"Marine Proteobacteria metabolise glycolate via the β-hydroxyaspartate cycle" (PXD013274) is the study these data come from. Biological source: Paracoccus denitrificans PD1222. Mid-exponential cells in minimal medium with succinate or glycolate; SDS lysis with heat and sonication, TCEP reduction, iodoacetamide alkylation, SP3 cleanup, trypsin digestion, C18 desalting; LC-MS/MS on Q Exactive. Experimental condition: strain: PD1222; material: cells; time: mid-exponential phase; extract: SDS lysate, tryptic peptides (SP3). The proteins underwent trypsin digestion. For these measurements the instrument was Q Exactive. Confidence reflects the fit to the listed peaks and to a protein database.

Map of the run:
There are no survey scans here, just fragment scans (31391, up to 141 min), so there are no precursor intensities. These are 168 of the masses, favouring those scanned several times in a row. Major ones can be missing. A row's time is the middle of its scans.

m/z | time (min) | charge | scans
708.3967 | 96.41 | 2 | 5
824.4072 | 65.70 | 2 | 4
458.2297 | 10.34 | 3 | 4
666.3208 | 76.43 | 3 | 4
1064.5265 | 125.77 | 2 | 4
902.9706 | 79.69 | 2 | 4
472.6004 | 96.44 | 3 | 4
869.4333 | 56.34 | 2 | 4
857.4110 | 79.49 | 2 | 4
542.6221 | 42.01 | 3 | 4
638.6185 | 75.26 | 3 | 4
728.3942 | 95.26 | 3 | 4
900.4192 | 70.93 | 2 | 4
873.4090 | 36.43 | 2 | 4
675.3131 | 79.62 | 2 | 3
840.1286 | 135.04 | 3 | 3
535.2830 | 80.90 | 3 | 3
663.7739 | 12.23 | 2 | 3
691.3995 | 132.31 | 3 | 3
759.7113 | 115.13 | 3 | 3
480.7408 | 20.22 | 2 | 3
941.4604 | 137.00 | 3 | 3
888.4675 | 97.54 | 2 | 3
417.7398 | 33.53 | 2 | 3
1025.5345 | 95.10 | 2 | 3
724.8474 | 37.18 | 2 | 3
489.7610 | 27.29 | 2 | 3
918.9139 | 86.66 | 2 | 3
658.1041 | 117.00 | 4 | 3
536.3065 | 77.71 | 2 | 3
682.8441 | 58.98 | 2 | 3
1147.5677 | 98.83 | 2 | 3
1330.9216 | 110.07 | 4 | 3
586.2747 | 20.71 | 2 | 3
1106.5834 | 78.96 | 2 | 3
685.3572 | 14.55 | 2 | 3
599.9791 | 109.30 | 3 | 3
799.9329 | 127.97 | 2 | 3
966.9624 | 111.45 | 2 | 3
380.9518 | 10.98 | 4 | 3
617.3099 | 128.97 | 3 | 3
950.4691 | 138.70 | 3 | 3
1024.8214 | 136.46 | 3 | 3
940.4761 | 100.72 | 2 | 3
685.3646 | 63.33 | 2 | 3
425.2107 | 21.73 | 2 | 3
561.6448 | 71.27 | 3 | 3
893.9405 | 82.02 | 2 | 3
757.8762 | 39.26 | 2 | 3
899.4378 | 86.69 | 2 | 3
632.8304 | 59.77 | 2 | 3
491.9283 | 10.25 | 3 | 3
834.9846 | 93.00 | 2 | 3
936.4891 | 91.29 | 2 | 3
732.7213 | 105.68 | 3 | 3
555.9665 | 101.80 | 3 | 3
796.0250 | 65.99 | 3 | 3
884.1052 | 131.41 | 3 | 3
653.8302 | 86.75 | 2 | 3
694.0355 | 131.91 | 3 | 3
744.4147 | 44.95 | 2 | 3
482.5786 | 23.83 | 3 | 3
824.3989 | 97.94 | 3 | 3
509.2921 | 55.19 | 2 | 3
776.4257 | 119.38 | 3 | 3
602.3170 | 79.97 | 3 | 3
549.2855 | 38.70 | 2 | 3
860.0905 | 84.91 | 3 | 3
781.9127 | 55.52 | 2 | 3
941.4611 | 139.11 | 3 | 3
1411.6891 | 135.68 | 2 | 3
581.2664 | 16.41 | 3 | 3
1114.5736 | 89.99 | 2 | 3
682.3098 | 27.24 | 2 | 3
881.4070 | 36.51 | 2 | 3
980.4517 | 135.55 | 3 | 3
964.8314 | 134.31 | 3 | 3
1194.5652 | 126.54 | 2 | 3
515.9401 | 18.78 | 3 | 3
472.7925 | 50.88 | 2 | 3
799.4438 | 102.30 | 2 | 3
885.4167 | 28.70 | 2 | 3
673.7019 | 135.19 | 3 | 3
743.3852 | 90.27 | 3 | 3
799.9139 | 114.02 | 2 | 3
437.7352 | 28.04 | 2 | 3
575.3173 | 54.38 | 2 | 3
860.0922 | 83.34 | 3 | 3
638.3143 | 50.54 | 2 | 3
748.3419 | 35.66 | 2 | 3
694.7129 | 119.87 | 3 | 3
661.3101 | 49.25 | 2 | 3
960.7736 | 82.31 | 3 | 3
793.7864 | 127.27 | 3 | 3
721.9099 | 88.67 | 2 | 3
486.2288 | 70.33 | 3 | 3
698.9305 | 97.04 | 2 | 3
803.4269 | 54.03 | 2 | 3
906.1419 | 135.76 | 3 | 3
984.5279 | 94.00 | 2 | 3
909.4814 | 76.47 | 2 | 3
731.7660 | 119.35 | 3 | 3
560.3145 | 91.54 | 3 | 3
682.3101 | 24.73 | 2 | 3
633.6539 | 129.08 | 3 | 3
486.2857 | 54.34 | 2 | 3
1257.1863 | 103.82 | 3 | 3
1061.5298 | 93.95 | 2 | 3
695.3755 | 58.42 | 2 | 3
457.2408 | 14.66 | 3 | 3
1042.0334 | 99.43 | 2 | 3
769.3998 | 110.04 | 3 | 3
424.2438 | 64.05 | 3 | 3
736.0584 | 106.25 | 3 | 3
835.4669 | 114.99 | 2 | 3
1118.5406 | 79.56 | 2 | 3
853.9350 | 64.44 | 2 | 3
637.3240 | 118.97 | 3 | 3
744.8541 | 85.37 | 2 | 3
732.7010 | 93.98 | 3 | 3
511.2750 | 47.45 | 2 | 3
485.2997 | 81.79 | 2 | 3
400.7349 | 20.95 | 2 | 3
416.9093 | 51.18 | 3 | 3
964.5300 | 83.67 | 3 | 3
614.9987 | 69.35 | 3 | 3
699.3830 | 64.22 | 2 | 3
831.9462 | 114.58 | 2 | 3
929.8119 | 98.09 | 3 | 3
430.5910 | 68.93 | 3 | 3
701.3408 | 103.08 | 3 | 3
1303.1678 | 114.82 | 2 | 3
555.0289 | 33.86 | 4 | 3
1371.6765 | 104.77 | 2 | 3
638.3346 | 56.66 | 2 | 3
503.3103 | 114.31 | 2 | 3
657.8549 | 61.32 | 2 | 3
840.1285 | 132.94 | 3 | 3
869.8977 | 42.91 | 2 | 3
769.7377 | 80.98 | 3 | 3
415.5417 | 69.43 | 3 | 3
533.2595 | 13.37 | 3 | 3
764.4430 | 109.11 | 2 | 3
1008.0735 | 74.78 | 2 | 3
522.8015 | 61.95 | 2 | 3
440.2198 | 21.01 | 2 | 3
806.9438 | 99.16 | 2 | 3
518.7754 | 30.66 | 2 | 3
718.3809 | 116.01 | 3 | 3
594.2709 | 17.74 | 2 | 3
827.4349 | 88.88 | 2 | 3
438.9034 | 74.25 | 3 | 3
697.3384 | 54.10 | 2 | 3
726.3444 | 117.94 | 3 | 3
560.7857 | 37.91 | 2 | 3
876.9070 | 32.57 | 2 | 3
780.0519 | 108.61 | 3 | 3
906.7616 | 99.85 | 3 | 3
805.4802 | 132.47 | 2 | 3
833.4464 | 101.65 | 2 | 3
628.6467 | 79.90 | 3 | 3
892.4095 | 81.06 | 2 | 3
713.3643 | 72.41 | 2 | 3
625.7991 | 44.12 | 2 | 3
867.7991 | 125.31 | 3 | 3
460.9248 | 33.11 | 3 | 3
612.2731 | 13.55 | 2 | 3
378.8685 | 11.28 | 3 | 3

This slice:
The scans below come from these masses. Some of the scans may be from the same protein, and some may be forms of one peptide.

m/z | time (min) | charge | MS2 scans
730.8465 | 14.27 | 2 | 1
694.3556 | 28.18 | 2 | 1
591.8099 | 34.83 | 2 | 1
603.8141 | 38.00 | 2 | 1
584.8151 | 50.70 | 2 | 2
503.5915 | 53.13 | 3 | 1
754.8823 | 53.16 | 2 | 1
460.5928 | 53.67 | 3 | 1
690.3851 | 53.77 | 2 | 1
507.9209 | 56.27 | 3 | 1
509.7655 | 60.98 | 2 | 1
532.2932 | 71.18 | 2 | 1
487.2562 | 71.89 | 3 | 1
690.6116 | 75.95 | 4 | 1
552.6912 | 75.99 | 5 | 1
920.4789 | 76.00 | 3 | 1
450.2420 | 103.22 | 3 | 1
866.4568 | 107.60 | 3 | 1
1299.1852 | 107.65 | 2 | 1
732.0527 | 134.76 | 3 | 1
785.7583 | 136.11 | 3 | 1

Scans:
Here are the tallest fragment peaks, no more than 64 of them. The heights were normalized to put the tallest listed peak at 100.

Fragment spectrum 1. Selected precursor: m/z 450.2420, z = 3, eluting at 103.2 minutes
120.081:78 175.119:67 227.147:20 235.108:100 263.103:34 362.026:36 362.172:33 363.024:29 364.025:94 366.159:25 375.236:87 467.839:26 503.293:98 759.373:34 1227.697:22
Call: DFVLEEIQSLR (prob. 99%)
From: Transcriptional regulator, LysR family (Pden_3972, A1B944)
Annotation: 120.08 [immonium F] | 175.12 [y1] | 235.11 [a2] | 263.10 [b2] | 362.17 [b3] | 375.24 [y3] | 503.29 [y4]

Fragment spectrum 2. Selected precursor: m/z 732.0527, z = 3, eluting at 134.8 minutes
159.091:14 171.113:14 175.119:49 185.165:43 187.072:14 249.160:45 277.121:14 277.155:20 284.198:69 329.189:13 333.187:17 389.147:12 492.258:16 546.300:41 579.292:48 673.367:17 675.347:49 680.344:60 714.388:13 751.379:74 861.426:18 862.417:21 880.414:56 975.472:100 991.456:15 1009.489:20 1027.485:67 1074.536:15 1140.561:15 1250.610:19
Call: GLILTEQGELLFEATSSMVR (prob. 99%)
From: Transcriptional regulator, LysR family (Pden_3972, A1B944)
Annotation: 171.11 [b2] | 175.12 [y1] | 187.07 [int GE] | 284.20 [b3] | 492.26 [y4] | 579.29 [y5] | 675.35 [y18³⁺] | 680.34 [y6] | 751.38 [y7] | 862.42 [y8-H2O] | 880.41 [y8] | 1009.49 [y9-H2O] | 1027.49 [y9] | 1140.56 [y10]
Looks chimeric with: YLENFLNNLVNWENVASR (3+), giving 277.16 [b2] | 333.19 [y3] | 546.30 [y5] | 861.43 [y7] | 1074.54 [y9]

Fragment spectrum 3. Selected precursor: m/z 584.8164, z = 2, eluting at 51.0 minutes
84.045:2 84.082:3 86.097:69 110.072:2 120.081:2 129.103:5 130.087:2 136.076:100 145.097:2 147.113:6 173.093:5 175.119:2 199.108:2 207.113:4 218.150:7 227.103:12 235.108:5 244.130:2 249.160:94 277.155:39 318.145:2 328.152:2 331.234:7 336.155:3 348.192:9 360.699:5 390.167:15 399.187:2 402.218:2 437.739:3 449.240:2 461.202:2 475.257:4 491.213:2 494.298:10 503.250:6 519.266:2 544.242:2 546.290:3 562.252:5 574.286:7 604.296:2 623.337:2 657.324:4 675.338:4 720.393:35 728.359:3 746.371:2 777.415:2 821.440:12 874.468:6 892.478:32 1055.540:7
Call: LYATPEYLAK (prob. 99%)
From: Transcriptional regulator, LysR family (Pden_3972, A1B944)
Annotation: 84.05 [immonium E-H2O] | 84.08 [immonium K-NH3] | 86.10 [immonium L/I] | 129.10 [y1-H2O] | 130.09 [y1-NH3] | 136.08 [immonium Y] | 145.10 [int AT-CO] | 147.11 [y1] | 173.09 [int AT] | 199.11 [int TP] | 207.11 [int YA-CO] | 218.15 [y2] | 227.10 [int PE] | 235.11 [int YA] | 249.16 [a2] | 277.16 [b2] | 318.15 [int YAT-H2O] | 328.15 [int TPE] | 331.23 [y3] | 336.16 [int YAT] | 348.19 [b3] | 360.70 [y6²⁺] | 390.17 [int PEY] | 399.19 [int ATPE] | 402.22 [y7-H2O²⁺] | 437.74 [y8-H2O²⁺] | 449.24 [b4] | 491.21 [int TPEY] | 494.30 [y4] | 503.25 [int PEYL] | 519.27 [y9-H2O²⁺] | 546.29 [b5] | 574.29 [int PEYLA] | 623.34 [y5] | 657.32 [b6-H2O] | 675.34 [b6] | 720.39 [y6] | 821.44 [y7] | 874.47 [y8-H2O] | 892.48 [y8] | 1055.54 [y9]

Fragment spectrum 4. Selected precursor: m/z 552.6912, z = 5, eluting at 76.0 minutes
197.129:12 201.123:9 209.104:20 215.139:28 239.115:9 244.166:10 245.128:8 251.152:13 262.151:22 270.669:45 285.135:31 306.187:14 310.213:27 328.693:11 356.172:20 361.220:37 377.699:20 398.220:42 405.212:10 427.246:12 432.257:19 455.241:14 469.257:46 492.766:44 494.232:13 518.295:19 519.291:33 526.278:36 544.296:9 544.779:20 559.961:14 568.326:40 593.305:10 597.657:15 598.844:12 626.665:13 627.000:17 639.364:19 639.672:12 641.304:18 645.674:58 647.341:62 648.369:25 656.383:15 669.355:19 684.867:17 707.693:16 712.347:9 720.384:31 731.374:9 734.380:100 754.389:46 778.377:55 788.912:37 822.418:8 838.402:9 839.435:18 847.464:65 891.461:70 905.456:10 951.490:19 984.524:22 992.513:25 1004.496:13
Call: IFHAVADAGSLTHAGDVLHLSQSAVSR (prob. 99%)
From: Transcriptional regulator, LysR family (Pden_3972, A1B944)
Annotation: 197.13 [int LT-H2O] | 201.12 [int SL] | 209.10 [int HA] | 215.14 [int LT] | 239.12 [int TH] | 245.13 [y2-NH3] | 251.15 [int LH] | 262.15 [y2] | 285.14 [int FH] | 356.17 [int FHA] | 361.22 [y3] | 377.70 [b7²⁺] | 398.22 [b3] | 432.26 [y4] | 455.24 [int FHAV] | 469.26 [b4] | 492.77 [y9²⁺] | 519.29 [y5] | 526.28 [y15³⁺] | 559.96 [y16³⁺] | 568.33 [b5] | 597.66 [y17³⁺] | 598.84 [y11²⁺] | 626.67 [y18³⁺] | 627.00 [y18³⁺ iso1] | 639.36 [b6] | 645.67 [y19³⁺] | 669.36 [y20³⁺] | 684.87 [y13²⁺] | 707.69 [y21³⁺] | 720.38 [y14²⁺] | 731.37 [y22³⁺] | 734.38 [y7] | 754.39 [b7] | 788.91 [y15²⁺] | 839.44 [y16²⁺] | 847.46 [y8] | 984.52 [y9]

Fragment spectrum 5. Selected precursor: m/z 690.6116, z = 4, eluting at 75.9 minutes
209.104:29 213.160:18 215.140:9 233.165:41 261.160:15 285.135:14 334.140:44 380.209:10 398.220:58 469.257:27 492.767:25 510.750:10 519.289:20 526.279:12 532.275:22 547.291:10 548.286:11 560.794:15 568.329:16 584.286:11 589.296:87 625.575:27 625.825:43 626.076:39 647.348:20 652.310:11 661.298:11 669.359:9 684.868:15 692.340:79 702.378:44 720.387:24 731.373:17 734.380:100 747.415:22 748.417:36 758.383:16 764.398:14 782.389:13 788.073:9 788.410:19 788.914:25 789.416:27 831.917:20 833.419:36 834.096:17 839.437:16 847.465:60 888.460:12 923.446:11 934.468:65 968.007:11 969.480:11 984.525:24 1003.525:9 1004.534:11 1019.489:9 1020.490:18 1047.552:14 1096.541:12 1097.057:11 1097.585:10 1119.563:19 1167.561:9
Same neutral mass as scan 4, at another charge and at about the same time. Shared peaks include that scan's y9²⁺, y13²⁺, y14²⁺, y15²⁺, y15³⁺, y16²⁺, y20³⁺ and y22³⁺.
Call: IFHAVADAGSLTHAGDVLHLSQSAVSR (prob. 99%)
From: Transcriptional regulator, LysR family (Pden_3972, A1B944)
Annotation: 209.10 [int HA] | 213.16 [int VL] | 215.14 [int LT] | 233.17 [a2] | 261.16 [b2] | 285.14 [int FH] | 380.21 [b3-H2O] | 398.22 [b3] | 469.26 [b4] | 492.77 [y9²⁺] | 519.29 [y5] | 526.28 [y15³⁺] | 568.33 [b5] | 625.58 [y25⁴⁺] | 625.83 [y25⁴⁺ iso1] | 626.08 [y25⁴⁺ iso2] | 647.35 [y6] | 669.36 [y20³⁺] | 684.87 [y13²⁺] | 720.39 [y14²⁺] | 731.37 [y22³⁺] | 734.38 [y7] | 764.40 [y23³⁺] | 782.39 [b16²⁺] | 788.07 [y24³⁺] | 788.41 [y24³⁺ iso1] | 788.91 [y15²⁺] | 789.42 [y15²⁺ iso1] | 831.92 [b17²⁺] | 839.44 [y16²⁺] | 847.47 [y8] | 888.46 [b18²⁺] | 968.01 [y19²⁺] | 969.48 [b10] | 984.53 [y9] | 1003.53 [y20²⁺] | 1004.53 [b20-H2O²⁺]

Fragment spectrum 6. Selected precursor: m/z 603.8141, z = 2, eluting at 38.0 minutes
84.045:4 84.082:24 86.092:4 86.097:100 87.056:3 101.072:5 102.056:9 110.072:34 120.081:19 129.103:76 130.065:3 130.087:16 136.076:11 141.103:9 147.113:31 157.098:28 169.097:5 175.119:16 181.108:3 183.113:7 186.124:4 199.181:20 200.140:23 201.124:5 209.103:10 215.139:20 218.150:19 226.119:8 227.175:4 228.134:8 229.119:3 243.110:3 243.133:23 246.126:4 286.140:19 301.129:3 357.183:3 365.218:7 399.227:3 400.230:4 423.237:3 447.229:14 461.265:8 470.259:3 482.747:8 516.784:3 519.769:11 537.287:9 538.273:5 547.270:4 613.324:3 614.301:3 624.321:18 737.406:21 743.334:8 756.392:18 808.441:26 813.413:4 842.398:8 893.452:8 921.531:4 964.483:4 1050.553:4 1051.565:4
Call: IEAHYEVFAK (prob. 99%)
From: UspA domain protein (Pden_0532, A1AZF0)
Annotation: 84.05 [immonium E-H2O] | 84.08 [immonium K-NH3] | 86.10 [immonium L/I] | 102.06 [immonium E] | 110.07 [immonium H] | 120.08 [immonium F] | 129.10 [y1-H2O] | 130.09 [y1-NH3] | 136.08 [immonium Y] | 147.11 [y1] | 181.11 [int AH-CO] | 200.14 [y2-H2O] | 201.12 [y2-NH3] | 209.10 [int AH] | 215.14 [a2] | 218.15 [y2] | 229.12 [int EV] | 243.13 [b2] | 301.13 [int HY] | 365.22 [y3] | 447.23 [y7²⁺] | 482.75 [y8²⁺] | 547.27 [y9²⁺] | 743.33 [b6] | 756.39 [y6] | 842.40 [b7] | 893.45 [y7] | 964.48 [y8]
Looks chimeric with: GVELALSHGARP (2+), giving 157.10 [b2] | 286.14 [b3] | 399.23 [b4] | 400.23 [y4] | 470.26 [b5] | 537.29 [y5] | 624.32 [y6] | 737.41 [y7] | 808.44 [y8] | 921.53 [y9]

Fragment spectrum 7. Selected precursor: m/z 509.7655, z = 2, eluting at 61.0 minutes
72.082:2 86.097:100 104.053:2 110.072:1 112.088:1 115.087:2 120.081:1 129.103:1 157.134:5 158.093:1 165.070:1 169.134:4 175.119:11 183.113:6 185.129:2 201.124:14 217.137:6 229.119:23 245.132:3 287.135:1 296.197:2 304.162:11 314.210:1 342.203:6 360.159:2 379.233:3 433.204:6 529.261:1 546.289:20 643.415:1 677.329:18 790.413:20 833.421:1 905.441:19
Call: IDLMLEER (prob. 99%)
From: Transcriptional regulator, LysR family (Pden_3972, A1B944)
Annotation: 86.10 [immonium L/I] | 104.05 [immonium M] | 112.09 [immonium R-NH3] | 158.09 [y1-NH3] | 175.12 [y1] | 201.12 [a2] | 217.14 [int LM-CO] | 229.12 [b2] | 245.13 [int LM] | 287.14 [y2-NH3] | 304.16 [y2] | 314.21 [a3] | 342.20 [b3] | 360.16 [int DLM] | 433.20 [y3] | 529.26 [y4-NH3] | 546.29 [y4] | 677.33 [y5] | 790.41 [y6] | 905.44 [y7]

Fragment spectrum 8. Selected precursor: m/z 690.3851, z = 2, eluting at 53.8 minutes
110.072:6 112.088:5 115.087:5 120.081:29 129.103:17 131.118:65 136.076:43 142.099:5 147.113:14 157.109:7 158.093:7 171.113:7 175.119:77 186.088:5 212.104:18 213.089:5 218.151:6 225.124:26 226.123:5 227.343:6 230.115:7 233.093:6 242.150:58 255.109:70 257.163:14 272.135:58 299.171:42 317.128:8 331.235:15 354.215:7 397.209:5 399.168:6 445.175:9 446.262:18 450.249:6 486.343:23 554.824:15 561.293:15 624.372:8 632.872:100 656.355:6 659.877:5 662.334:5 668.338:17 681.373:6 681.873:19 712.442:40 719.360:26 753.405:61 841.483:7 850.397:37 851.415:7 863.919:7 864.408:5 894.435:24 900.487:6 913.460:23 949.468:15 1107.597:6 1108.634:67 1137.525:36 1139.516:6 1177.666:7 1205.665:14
Call: DRPGIEPELVVR (prob. 99%)
From: UspA domain protein (Pden_0532, A1AZF0)
Annotation: 112.09 [immonium R-NH3] | 157.11 [y1-H2O] | 158.09 [y1-NH3] | 171.11 [int GI] | 175.12 [y1] | 255.11 [b2-NH3] | 257.16 [y2-NH3] | 272.14 [b2] | 397.21 [int PGIE] | 486.34 [y4] | 554.82 [y10²⁺] | 632.87 [y11²⁺] | 668.34 [b6] | 681.37 [p-H2O²⁺] | 681.87 [p-NH3²⁺] | 712.44 [y6] | 841.48 [y7] | 894.44 [b8] | 1108.63 [y10] | 1177.67 [a11] | 1205.67 [b11]

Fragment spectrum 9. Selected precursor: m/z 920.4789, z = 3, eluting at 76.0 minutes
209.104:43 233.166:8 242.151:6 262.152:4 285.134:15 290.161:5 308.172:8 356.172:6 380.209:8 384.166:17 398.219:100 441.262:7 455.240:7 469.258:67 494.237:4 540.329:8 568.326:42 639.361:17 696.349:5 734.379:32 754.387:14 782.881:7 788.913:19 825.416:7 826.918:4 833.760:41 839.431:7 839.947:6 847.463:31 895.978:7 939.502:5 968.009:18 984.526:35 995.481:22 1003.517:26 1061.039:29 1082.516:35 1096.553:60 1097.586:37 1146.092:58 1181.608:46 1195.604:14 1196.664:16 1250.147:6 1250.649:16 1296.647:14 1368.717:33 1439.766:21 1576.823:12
The same neutral mass as scan 5, in a different charge state and at about the same time. Recurring here: that scan's b5, y7, y8, y9, y15²⁺, y16²⁺, y19²⁺ and y20²⁺.
Call: IFHAVADAGSLTHAGDVLHLSQSAVSR (prob. 99%)
From: Transcriptional regulator, LysR family (Pden_3972, A1B944)
Annotation: 209.10 [int HA] | 233.17 [a2] | 242.15 [int AVA] | 262.15 [y2] | 285.13 [int FH] | 308.17 [int HAV] | 356.17 [int FHA] | 380.21 [b3-H2O] | 398.22 [b3] | 441.26 [a4] | 455.24 [int FHAV] | 469.26 [b4] | 540.33 [a5] | 568.33 [b5] | 639.36 [b6] | 696.35 [b14²⁺] | 734.38 [y7] | 754.39 [b7] | 788.91 [y15²⁺] | 825.42 [b8] | 833.76 [y25³⁺] | 839.43 [y16²⁺] | 847.46 [y8] | 895.98 [y17²⁺] | 939.50 [y18²⁺] | 968.01 [y19²⁺] | 984.53 [y9] | 1003.52 [y20²⁺] | 1061.04 [y21²⁺] | 1096.55 [y22²⁺] | 1097.59 [y10] | 1146.09 [y23²⁺] | 1181.61 [y24²⁺] | 1196.66 [y11] | 1250.15 [y25²⁺] | 1250.65 [y25²⁺ iso1] | 1368.72 [y13] | 1439.77 [y14] | 1576.82 [y15]

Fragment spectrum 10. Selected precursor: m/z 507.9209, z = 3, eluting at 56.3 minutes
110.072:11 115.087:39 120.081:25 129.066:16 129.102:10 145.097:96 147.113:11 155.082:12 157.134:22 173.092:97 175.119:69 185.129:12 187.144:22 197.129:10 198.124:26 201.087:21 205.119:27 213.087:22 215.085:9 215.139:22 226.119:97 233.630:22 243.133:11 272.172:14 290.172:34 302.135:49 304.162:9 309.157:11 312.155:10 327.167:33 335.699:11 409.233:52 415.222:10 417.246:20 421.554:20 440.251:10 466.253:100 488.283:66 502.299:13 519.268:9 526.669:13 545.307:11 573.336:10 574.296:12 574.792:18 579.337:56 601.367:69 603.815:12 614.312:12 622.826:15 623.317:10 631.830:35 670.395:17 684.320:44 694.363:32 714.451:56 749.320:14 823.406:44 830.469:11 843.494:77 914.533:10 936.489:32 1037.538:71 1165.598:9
Call: AGMPQTLEDLGPHR (prob. 99%)
From: Transcriptional regulator, LysR family (Pden_3972, A1B944)
Annotation: 110.07 [immonium H] | 129.07 [b2] | 175.12 [y1] | 205.12 [y3²⁺] | 233.63 [y4²⁺] | 290.17 [y5²⁺] | 309.16 [int PQT-H2O] | 327.17 [int PQT] | 409.23 [y3] | 421.55 [y11³⁺] | 440.25 [int PQTL] | 466.25 [y4] | 519.27 [y9²⁺] | 574.30 [y10-H2O²⁺] | 574.79 [y10-NH3²⁺] | 579.34 [y5] | 622.83 [y11-H2O²⁺] | 623.32 [y11-NH3²⁺] | 631.83 [y11²⁺] | 684.32 [int PQTLED] | 694.36 [y6] | 823.41 [y7] | 936.49 [y8] | 1037.54 [y9] | 1165.60 [y10]
Looks chimeric with: TAELLAIER (2+), giving 173.09 [b2] | 302.14 [b3] | 304.16 [y2] | 415.22 [b4] | 417.25 [y3] | 488.28 [y4] | 601.37 [y5] | 714.45 [y6] | 843.49 [y7] | 914.53 [y8]

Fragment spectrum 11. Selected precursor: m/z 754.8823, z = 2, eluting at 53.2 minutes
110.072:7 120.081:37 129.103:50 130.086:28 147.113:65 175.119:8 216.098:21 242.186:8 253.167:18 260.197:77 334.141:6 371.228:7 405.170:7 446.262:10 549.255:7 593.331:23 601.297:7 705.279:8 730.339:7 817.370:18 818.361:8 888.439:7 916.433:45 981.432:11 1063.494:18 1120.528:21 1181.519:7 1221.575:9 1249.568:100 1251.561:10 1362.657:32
Call: IRDSEESVFGELK (prob. 99%)
From: Transcriptional regulator, LysR family (Pden_3972, A1B944)
Annotation: 120.08 [immonium F] | 129.10 [y1-H2O] | 130.09 [y1-NH3] | 147.11 [y1] | 242.19 [y2-H2O] | 253.17 [b2-NH3] | 260.20 [y2] | 334.14 [int FGE] | 371.23 [y3-H2O] | 446.26 [y4] | 593.33 [y5] | 601.30 [b5] | 730.34 [b6] | 817.37 [b7] | 888.44 [a8] | 916.43 [b8] | 1120.53 [b10] | 1221.58 [y11-H2O] | 1249.57 [b11] | 1362.66 [b12]

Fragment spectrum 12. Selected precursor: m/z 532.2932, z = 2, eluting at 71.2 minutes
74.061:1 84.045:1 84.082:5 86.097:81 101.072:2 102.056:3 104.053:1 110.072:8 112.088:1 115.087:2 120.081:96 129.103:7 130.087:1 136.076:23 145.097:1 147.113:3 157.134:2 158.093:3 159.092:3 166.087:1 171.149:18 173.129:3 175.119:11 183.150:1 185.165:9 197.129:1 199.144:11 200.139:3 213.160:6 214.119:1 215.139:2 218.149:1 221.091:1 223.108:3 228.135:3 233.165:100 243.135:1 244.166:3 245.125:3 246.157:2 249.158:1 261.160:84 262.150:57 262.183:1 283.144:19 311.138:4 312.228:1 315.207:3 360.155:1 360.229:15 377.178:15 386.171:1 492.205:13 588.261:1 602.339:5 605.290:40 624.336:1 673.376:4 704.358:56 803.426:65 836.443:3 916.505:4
Call: FLVVLDDSR (prob. 99%)
From: UspA domain protein (Pden_0532, A1AZF0)
Annotation: 86.10 [immonium L/I] | 112.09 [immonium R-NH3] | 120.08 [immonium F] | 158.09 [y1-NH3] | 171.15 [int VV-CO] | 175.12 [y1] | 185.17 [int LV-CO] | 199.14 [int VV] | 213.16 [int LV] | 233.17 [a2] | 245.13 [y2-NH3] | 261.16 [b2] | 262.15 [y2] | 312.23 [int LVV] | 360.16 [y3-NH3] | 360.23 [b3] | 377.18 [y3] | 492.21 [y4] | 588.26 [y5-NH3] | 605.29 [y5] | 704.36 [y6] | 803.43 [y7] | 916.51 [y8]

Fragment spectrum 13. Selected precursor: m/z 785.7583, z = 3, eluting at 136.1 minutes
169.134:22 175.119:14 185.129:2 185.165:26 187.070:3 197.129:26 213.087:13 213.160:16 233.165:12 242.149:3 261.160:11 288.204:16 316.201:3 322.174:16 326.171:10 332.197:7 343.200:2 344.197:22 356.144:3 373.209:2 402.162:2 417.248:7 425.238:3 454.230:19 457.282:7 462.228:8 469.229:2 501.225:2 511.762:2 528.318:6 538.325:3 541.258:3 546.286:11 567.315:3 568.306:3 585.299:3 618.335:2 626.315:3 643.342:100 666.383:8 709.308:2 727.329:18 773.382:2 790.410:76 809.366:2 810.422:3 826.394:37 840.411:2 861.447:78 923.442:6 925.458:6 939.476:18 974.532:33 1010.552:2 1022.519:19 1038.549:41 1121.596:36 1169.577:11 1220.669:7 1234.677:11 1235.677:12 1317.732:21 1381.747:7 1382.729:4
Call: VLPDIQSGEVPVFLAFPEELR (prob. 99%)
From: Transcriptional regulator, LysR family (Pden_3972, A1B944)
Annotation: 169.13 [int VP-CO] | 175.12 [y1] | 185.13 [int LA] | 185.17 [a2] | 187.07 [int GE] | 197.13 [int VP] | 213.09 [int PD] | 213.16 [b2] | 233.17 [int FL-CO] | 242.15 [int IQ] | 261.16 [int FL] | 288.20 [y2] | 322.17 [y5²⁺] | 326.17 [int LPD] | 332.20 [int FLA] | 344.20 [int PVF] | 356.14 [int PEE] | 402.16 [int QSGE] | 417.25 [y3] | 425.24 [b4] | 454.23 [int PDIQ] | 457.28 [int PVFL] | 469.23 [int PEEL] | 528.32 [int PVFLA] | 538.33 [b5] | 546.29 [y4] | 626.32 [y5-NH3] | 643.34 [y5] | 666.38 [b6] | 773.38 [y6-NH3] | 790.41 [y6] | 861.45 [y7] | 939.48 [b9] | 974.53 [y8] | 1010.55 [a10] | 1038.55 [b10] | 1121.60 [y9] | 1220.67 [y10] | 1234.68 [b12] | 1235.68 [b12 iso1] | 1317.73 [y11] | 1381.75 [b13]

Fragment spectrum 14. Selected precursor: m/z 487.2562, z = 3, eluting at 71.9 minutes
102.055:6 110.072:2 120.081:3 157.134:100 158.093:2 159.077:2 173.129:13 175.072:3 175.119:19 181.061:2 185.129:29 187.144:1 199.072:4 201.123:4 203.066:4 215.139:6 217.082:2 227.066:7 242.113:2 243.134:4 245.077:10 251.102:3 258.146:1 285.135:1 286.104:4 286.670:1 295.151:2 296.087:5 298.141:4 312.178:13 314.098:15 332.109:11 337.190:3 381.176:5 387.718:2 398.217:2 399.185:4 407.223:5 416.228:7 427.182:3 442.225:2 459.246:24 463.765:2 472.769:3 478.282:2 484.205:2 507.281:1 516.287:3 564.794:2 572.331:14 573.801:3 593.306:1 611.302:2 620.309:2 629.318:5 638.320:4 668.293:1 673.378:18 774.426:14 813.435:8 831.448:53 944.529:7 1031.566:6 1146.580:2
Call: ALEDSLGTTLFHR (prob. 99%)
From: Transcriptional regulator, LysR family (Pden_3972, A1B944)
Annotation: 102.06 [immonium E] | 110.07 [immonium H] | 120.08 [immonium F] | 157.13 [a2] | 158.09 [y1-NH3] | 159.08 [int GT] | 173.13 [int SL-CO] | 175.07 [int DS-CO] | 175.12 [y1] | 185.13 [b2] | 187.14 [int TL-CO] | 201.12 [int SL] | 203.07 [int DS] | 215.14 [int TL] | 217.08 [int ED-CO] | 227.07 [int ED-H2O] | 243.13 [int LE] | 245.08 [int ED] | 258.15 [int SLG] | 285.14 [int FH] | 286.67 [y4²⁺] | 295.15 [y2-NH3] | 312.18 [y2] | 314.10 [int EDS-H2O] | 332.11 [int EDS] | 337.19 [y5²⁺] | 387.72 [y6²⁺] | 398.22 [int LFH] | 407.22 [y7-H2O²⁺] | 416.23 [y7²⁺] | 442.23 [y3-NH3] | 459.25 [y3] | 463.77 [y8-H2O²⁺] | 472.77 [y8²⁺] | 507.28 [y9-H2O²⁺] | 516.29 [y9²⁺] | 564.79 [y10-H2O²⁺] | 572.33 [y4] | 573.80 [y10²⁺] | 611.30 [b6-H2O] | 629.32 [b6] | 638.32 [y11²⁺] | 673.38 [y5] | 774.43 [y6] | 813.44 [y7-H2O] | 831.45 [y7] | 944.53 [y8] | 1031.57 [y9]

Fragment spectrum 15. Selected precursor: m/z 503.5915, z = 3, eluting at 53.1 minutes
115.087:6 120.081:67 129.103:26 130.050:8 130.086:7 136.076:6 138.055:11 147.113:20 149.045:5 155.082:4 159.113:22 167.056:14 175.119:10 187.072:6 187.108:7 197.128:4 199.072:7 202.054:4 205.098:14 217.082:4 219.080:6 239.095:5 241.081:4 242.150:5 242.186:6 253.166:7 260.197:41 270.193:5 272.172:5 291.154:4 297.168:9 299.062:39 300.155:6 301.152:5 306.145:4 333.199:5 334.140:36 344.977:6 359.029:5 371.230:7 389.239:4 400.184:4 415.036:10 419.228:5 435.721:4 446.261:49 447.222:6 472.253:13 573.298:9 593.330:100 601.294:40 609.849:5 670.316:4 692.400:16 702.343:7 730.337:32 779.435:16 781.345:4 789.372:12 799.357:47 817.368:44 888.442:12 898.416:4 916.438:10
Same neutral mass as scan 11, in a different charge state and at about the same time. Shared peaks include that scan's b5, b6, b7, b8, y1, y2, y4 and y5.
Call: IRDSEESVFGELK (prob. 99%)
From: Transcriptional regulator, LysR family (Pden_3972, A1B944)
Annotation: 120.08 [immonium F] | 129.10 [y1-H2O] | 130.09 [y1-NH3] | 147.11 [y1] | 159.11 [int SV-CO] | 187.07 [int GE] | 187.11 [int SV] | 199.07 [int SE-H2O] | 205.10 [int FG] | 217.08 [int SE] | 242.19 [y2-H2O] | 253.17 [b2-NH3] | 260.20 [y2] | 270.19 [b2] | 297.17 [y5²⁺] | 300.16 [int GEL] | 301.15 [b5²⁺] | 334.14 [int FGE] | 371.23 [y3-H2O] | 389.24 [y3] | 400.18 [b7-H2O²⁺] | 446.26 [y4] | 447.22 [int FGEL] | 472.25 [b4] | 573.30 [a5] | 593.33 [y5] | 601.29 [b5] | 692.40 [y6] | 702.34 [a6] | 730.34 [b6] | 779.44 [y7] | 789.37 [a7] | 799.36 [b7-H2O] | 817.37 [b7] | 888.44 [a8] | 916.44 [b8]

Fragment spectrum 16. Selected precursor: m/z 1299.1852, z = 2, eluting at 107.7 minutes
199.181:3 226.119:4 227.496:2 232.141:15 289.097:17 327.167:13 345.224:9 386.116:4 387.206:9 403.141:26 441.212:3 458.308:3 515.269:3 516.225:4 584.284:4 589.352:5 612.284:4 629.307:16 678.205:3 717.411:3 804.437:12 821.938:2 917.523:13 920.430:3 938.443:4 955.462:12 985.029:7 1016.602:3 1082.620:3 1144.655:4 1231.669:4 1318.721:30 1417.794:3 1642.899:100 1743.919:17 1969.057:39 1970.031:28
Call: LIC[Carbamidomethyl]QNPQTPQVSSGAVLSQMLLGR (prob. 99%)
From: Transcriptional regulator, LysR family (Pden_3972, A1B944)
Annotation: 199.18 [a2] | 226.12 [int PQ] | 232.14 [y2] | 289.10 [int C[Carbamidomethyl]Q] | 327.17 [int PQT] | 345.22 [y3] | 387.21 [b3] | 403.14 [int C[Carbamidomethyl]QN] | 441.21 [int NPQT] | 458.31 [y4] | 515.27 [b4] | 516.23 [int IC[Carbamidomethyl]QN] | 589.35 [y5] | 612.28 [b5-NH3] | 629.31 [b5] | 717.41 [y6] | 804.44 [y7] | 821.94 [y16²⁺] | 917.52 [y8] | 938.44 [b8-NH3] | 955.46 [b8] | 985.03 [y19²⁺] | 1016.60 [y9] | 1144.66 [y11] | 1231.67 [y12] | 1318.72 [y13] | 1417.79 [y14] | 1642.90 [y16] | 1743.92 [y17] | 1969.06 [y19]

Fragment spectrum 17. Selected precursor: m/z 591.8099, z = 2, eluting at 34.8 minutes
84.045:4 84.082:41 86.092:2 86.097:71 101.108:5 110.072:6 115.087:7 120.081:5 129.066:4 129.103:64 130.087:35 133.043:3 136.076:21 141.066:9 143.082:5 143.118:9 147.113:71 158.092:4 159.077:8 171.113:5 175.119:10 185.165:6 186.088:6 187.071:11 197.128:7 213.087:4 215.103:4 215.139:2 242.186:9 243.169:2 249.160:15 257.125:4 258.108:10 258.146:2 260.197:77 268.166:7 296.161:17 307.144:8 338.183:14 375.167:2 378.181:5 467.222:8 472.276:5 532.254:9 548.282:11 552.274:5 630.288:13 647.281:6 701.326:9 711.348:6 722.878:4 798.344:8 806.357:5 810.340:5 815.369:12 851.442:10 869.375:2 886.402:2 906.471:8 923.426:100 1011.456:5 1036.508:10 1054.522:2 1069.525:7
Call: LYDRYPDLK (prob. 99%)
From: Transcriptional regulator, LysR family (Pden_3972, A1B944)
Annotation: 84.08 [immonium K-NH3] | 86.10 [immonium L/I] | 101.11 [immonium K] | 129.10 [y1-H2O] | 130.09 [y1-NH3] | 136.08 [immonium Y] | 147.11 [y1] | 213.09 [int PD] | 242.19 [y2-H2O] | 243.17 [y2-NH3] | 249.16 [a2] | 260.20 [y2] | 472.28 [y4] | 532.25 [int DRYP] | 548.28 [b4] | 711.35 [b5] | 906.47 [y7] | 923.43 [b7] | 1036.51 [b8] | 1069.53 [y8]

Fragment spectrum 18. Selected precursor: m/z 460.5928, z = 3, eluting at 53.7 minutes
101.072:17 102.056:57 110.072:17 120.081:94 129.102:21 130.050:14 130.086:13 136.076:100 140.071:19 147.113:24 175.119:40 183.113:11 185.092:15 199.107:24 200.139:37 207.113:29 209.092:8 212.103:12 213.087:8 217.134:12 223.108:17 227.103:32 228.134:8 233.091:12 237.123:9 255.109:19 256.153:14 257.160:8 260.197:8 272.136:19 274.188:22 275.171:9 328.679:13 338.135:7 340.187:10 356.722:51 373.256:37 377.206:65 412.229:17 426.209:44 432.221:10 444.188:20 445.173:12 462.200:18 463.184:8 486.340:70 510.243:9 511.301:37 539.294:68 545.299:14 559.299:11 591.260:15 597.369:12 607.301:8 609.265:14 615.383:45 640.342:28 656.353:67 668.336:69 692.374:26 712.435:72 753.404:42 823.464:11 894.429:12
The same neutral mass as scan 8, at another charge and at about the same time. The peaks in common include scan 8's b2, b6, b8, y1, y4 and y6.
Call: DRPGIEPELVVR (prob. 99%)
From: UspA domain protein (Pden_0532, A1AZF0)
Annotation: 102.06 [immonium E] | 175.12 [y1] | 255.11 [b2-NH3] | 257.16 [y2-NH3] | 272.14 [b2] | 274.19 [y2] | 340.19 [int IEP] | 356.72 [y6²⁺] | 373.26 [y3] | 426.21 [b4] | 486.34 [y4] | 511.30 [a5] | 539.29 [b5] | 597.37 [y5-H2O] | 615.38 [y5] | 640.34 [a6] | 668.34 [b6] | 712.44 [y6] | 823.46 [y7-H2O] | 894.43 [b8]

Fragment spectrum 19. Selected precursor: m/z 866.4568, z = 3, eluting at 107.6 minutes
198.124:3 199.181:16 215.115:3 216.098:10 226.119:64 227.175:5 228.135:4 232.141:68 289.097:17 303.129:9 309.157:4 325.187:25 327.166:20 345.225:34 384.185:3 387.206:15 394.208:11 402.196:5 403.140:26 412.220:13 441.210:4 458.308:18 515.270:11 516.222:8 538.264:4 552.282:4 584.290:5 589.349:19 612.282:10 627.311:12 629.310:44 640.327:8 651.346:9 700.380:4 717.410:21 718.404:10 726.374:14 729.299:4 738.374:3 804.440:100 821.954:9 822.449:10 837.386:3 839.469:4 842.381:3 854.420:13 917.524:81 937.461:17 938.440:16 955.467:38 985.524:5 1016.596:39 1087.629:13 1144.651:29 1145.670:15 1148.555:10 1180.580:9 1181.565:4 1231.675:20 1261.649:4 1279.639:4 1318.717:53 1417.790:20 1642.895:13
Same neutral mass as scan 16, at another charge and at about the same time. The peaks in common include that scan's y8, y9, y11, y12, y13, y14, y16 and y16²⁺.
Call: LIC[Carbamidomethyl]QNPQTPQVSSGAVLSQMLLGR (prob. 99%)
From: Transcriptional regulator, LysR family (Pden_3972, A1B944)
Annotation: 198.12 [int PQ-CO] | 199.18 [a2] | 215.12 [y2-NH3] | 216.10 [int SQ] | 226.12 [int PQ] | 227.18 [b2] | 228.14 [int QV] | 232.14 [y2] | 289.10 [int C[Carbamidomethyl]Q] | 303.13 [int SSGA] | 309.16 [int PQT-H2O] | 325.19 [int PQV] | 327.17 [int PQT] | 345.23 [y3] | 387.21 [b3] | 394.21 [y7-NH3²⁺] | 402.20 [int QVSS] | 403.14 [int C[Carbamidomethyl]QN] | 412.22 [int PQVS] | 441.21 [int NPQT] | 458.31 [y4] | 515.27 [b4] | 516.22 [int IC[Carbamidomethyl]QN] | 552.28 [int PQTPQ] | 589.35 [y5] | 612.28 [b5-NH3] | 629.31 [b5] | 651.35 [y13-NH3²⁺] | 700.38 [y6-NH3] | 717.41 [y6] | 804.44 [y7] | 821.95 [y16²⁺] | 822.45 [y16²⁺ iso1] | 837.39 [b7-NH3] | 854.42 [b7] | 917.52 [y8] | 937.46 [b8-H2O] | 938.44 [b8-NH3] | 955.47 [b8] | 1016.60 [y9] | 1087.63 [y10] | 1144.65 [y11] | 1180.58 [b10] | 1231.68 [y12] | 1279.64 [b11] | 1318.72 [y13] | 1417.79 [y14] | 1642.90 [y16]

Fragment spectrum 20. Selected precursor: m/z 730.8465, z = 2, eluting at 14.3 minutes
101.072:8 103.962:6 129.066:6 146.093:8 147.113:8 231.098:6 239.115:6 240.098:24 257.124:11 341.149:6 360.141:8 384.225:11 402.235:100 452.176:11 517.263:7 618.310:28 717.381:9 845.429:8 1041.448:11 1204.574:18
Call: QQTEEQVTDPSAK (prob. 99%)
From: Transcriptional regulator, LysR family (Pden_3972, A1B944)
Annotation: 101.07 [a1] | 147.11 [y1] | 231.10 [int TE] | 239.12 [b2-H2O] | 240.10 [b2-NH3] | 257.12 [b2] | 341.15 [b3-NH3] | 360.14 [int TEE] | 384.23 [y4-H2O] | 402.24 [y4] | 517.26 [y5] | 618.31 [y6] | 717.38 [y7] | 845.43 [y8] | 1041.45 [b9-H2O] | 1204.57 [y11]

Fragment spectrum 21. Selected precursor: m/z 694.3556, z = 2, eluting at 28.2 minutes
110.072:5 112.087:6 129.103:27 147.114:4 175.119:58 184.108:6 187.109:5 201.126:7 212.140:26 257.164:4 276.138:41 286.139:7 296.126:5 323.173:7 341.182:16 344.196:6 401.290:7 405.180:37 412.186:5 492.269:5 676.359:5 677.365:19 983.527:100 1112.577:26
Call: M[Oxidation]KEPNQQDLIR (prob. 90%)
From: Transcriptional regulator, LysR family (Pden_3972, A1B944)
Annotation: 112.09 [immonium R-NH3] | 175.12 [y1] | 212.14 [b2-CH4SO] | 276.14 [b2] | 341.18 [b3-CH4SO] | 401.29 [y3] | 405.18 [b3] | 492.27 [y8²⁺] | 983.53 [y8] | 1112.58 [y9]

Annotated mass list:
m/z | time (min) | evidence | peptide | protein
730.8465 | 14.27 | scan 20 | QQTEEQVTDPSAK | Transcriptional regulator, LysR family (A1B944)
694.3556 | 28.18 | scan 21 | M[Oxidation]KEPNQQDLIR | Transcriptional regulator, LysR family (A1B944)
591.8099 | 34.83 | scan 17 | LYDRYPDLK | Transcriptional regulator, LysR family (A1B944)
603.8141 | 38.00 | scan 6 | IEAHYEVFAK | UspA domain protein (A1AZF0)
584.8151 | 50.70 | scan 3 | LYATPEYLAK | Transcriptional regulator, LysR family (A1B944)
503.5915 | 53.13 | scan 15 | IRDSEESVFGELK | Transcriptional regulator, LysR family (A1B944)
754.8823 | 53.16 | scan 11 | IRDSEESVFGELK | Transcriptional regulator, LysR family (A1B944)
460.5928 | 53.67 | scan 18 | DRPGIEPELVVR | UspA domain protein (A1AZF0)
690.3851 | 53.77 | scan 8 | DRPGIEPELVVR | UspA domain protein (A1AZF0)
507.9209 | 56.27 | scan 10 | AGMPQTLEDLGPHR | Transcriptional regulator, LysR family (A1B944)
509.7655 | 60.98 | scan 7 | IDLMLEER | Transcriptional regulator, LysR family (A1B944)
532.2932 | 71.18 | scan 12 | FLVVLDDSR | UspA domain protein (A1AZF0)
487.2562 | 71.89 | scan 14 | ALEDSLGTTLFHR | Transcriptional regulator, LysR family (A1B944)
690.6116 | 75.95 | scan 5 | IFHAVADAGSLTHAGDVLHLSQSAVSR | Transcriptional regulator, LysR family (A1B944)
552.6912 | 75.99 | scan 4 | IFHAVADAGSLTHAGDVLHLSQSAVSR | Transcriptional regulator, LysR family (A1B944)
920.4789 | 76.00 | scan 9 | IFHAVADAGSLTHAGDVLHLSQSAVSR | Transcriptional regulator, LysR family (A1B944)
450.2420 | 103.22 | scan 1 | DFVLEEIQSLR | Transcriptional regulator, LysR family (A1B944)
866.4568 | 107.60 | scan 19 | LIC[Carbamidomethyl]QNPQTPQVSSGAVLSQMLLGR | Transcriptional regulator, LysR family (A1B944)
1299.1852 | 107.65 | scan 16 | LIC[Carbamidomethyl]QNPQTPQVSSGAVLSQMLLGR | Transcriptional regulator, LysR family (A1B944)
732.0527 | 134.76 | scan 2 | GLILTEQGELLFEATSSMVR | Transcriptional regulator, LysR family (A1B944)
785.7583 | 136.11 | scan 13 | VLPDIQSGEVPVFLAFPEELR | Transcriptional regulator, LysR family (A1B944)

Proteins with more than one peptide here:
- Scans 1, 2, 3, 4, 5, 7, 9, 10, 11, 13, 14, 15, 16, 17, 19, 20 and 21: 13 peptides of Transcriptional regulator, LysR family (Pden_3972, A1B944). These scans cover residues 15-41, 45-57, 61-80, 89-101, 120-136, 151-161, 171-218, 259-279, 289-299 and 301-313 of its 313 residues.
- Scans 6, 8, 12 and 18: 3 peptides of UspA domain protein (Pden_0532, A1AZF0). These scans cover residues 4-12, 61-70 and 74-85 of its 151 residues.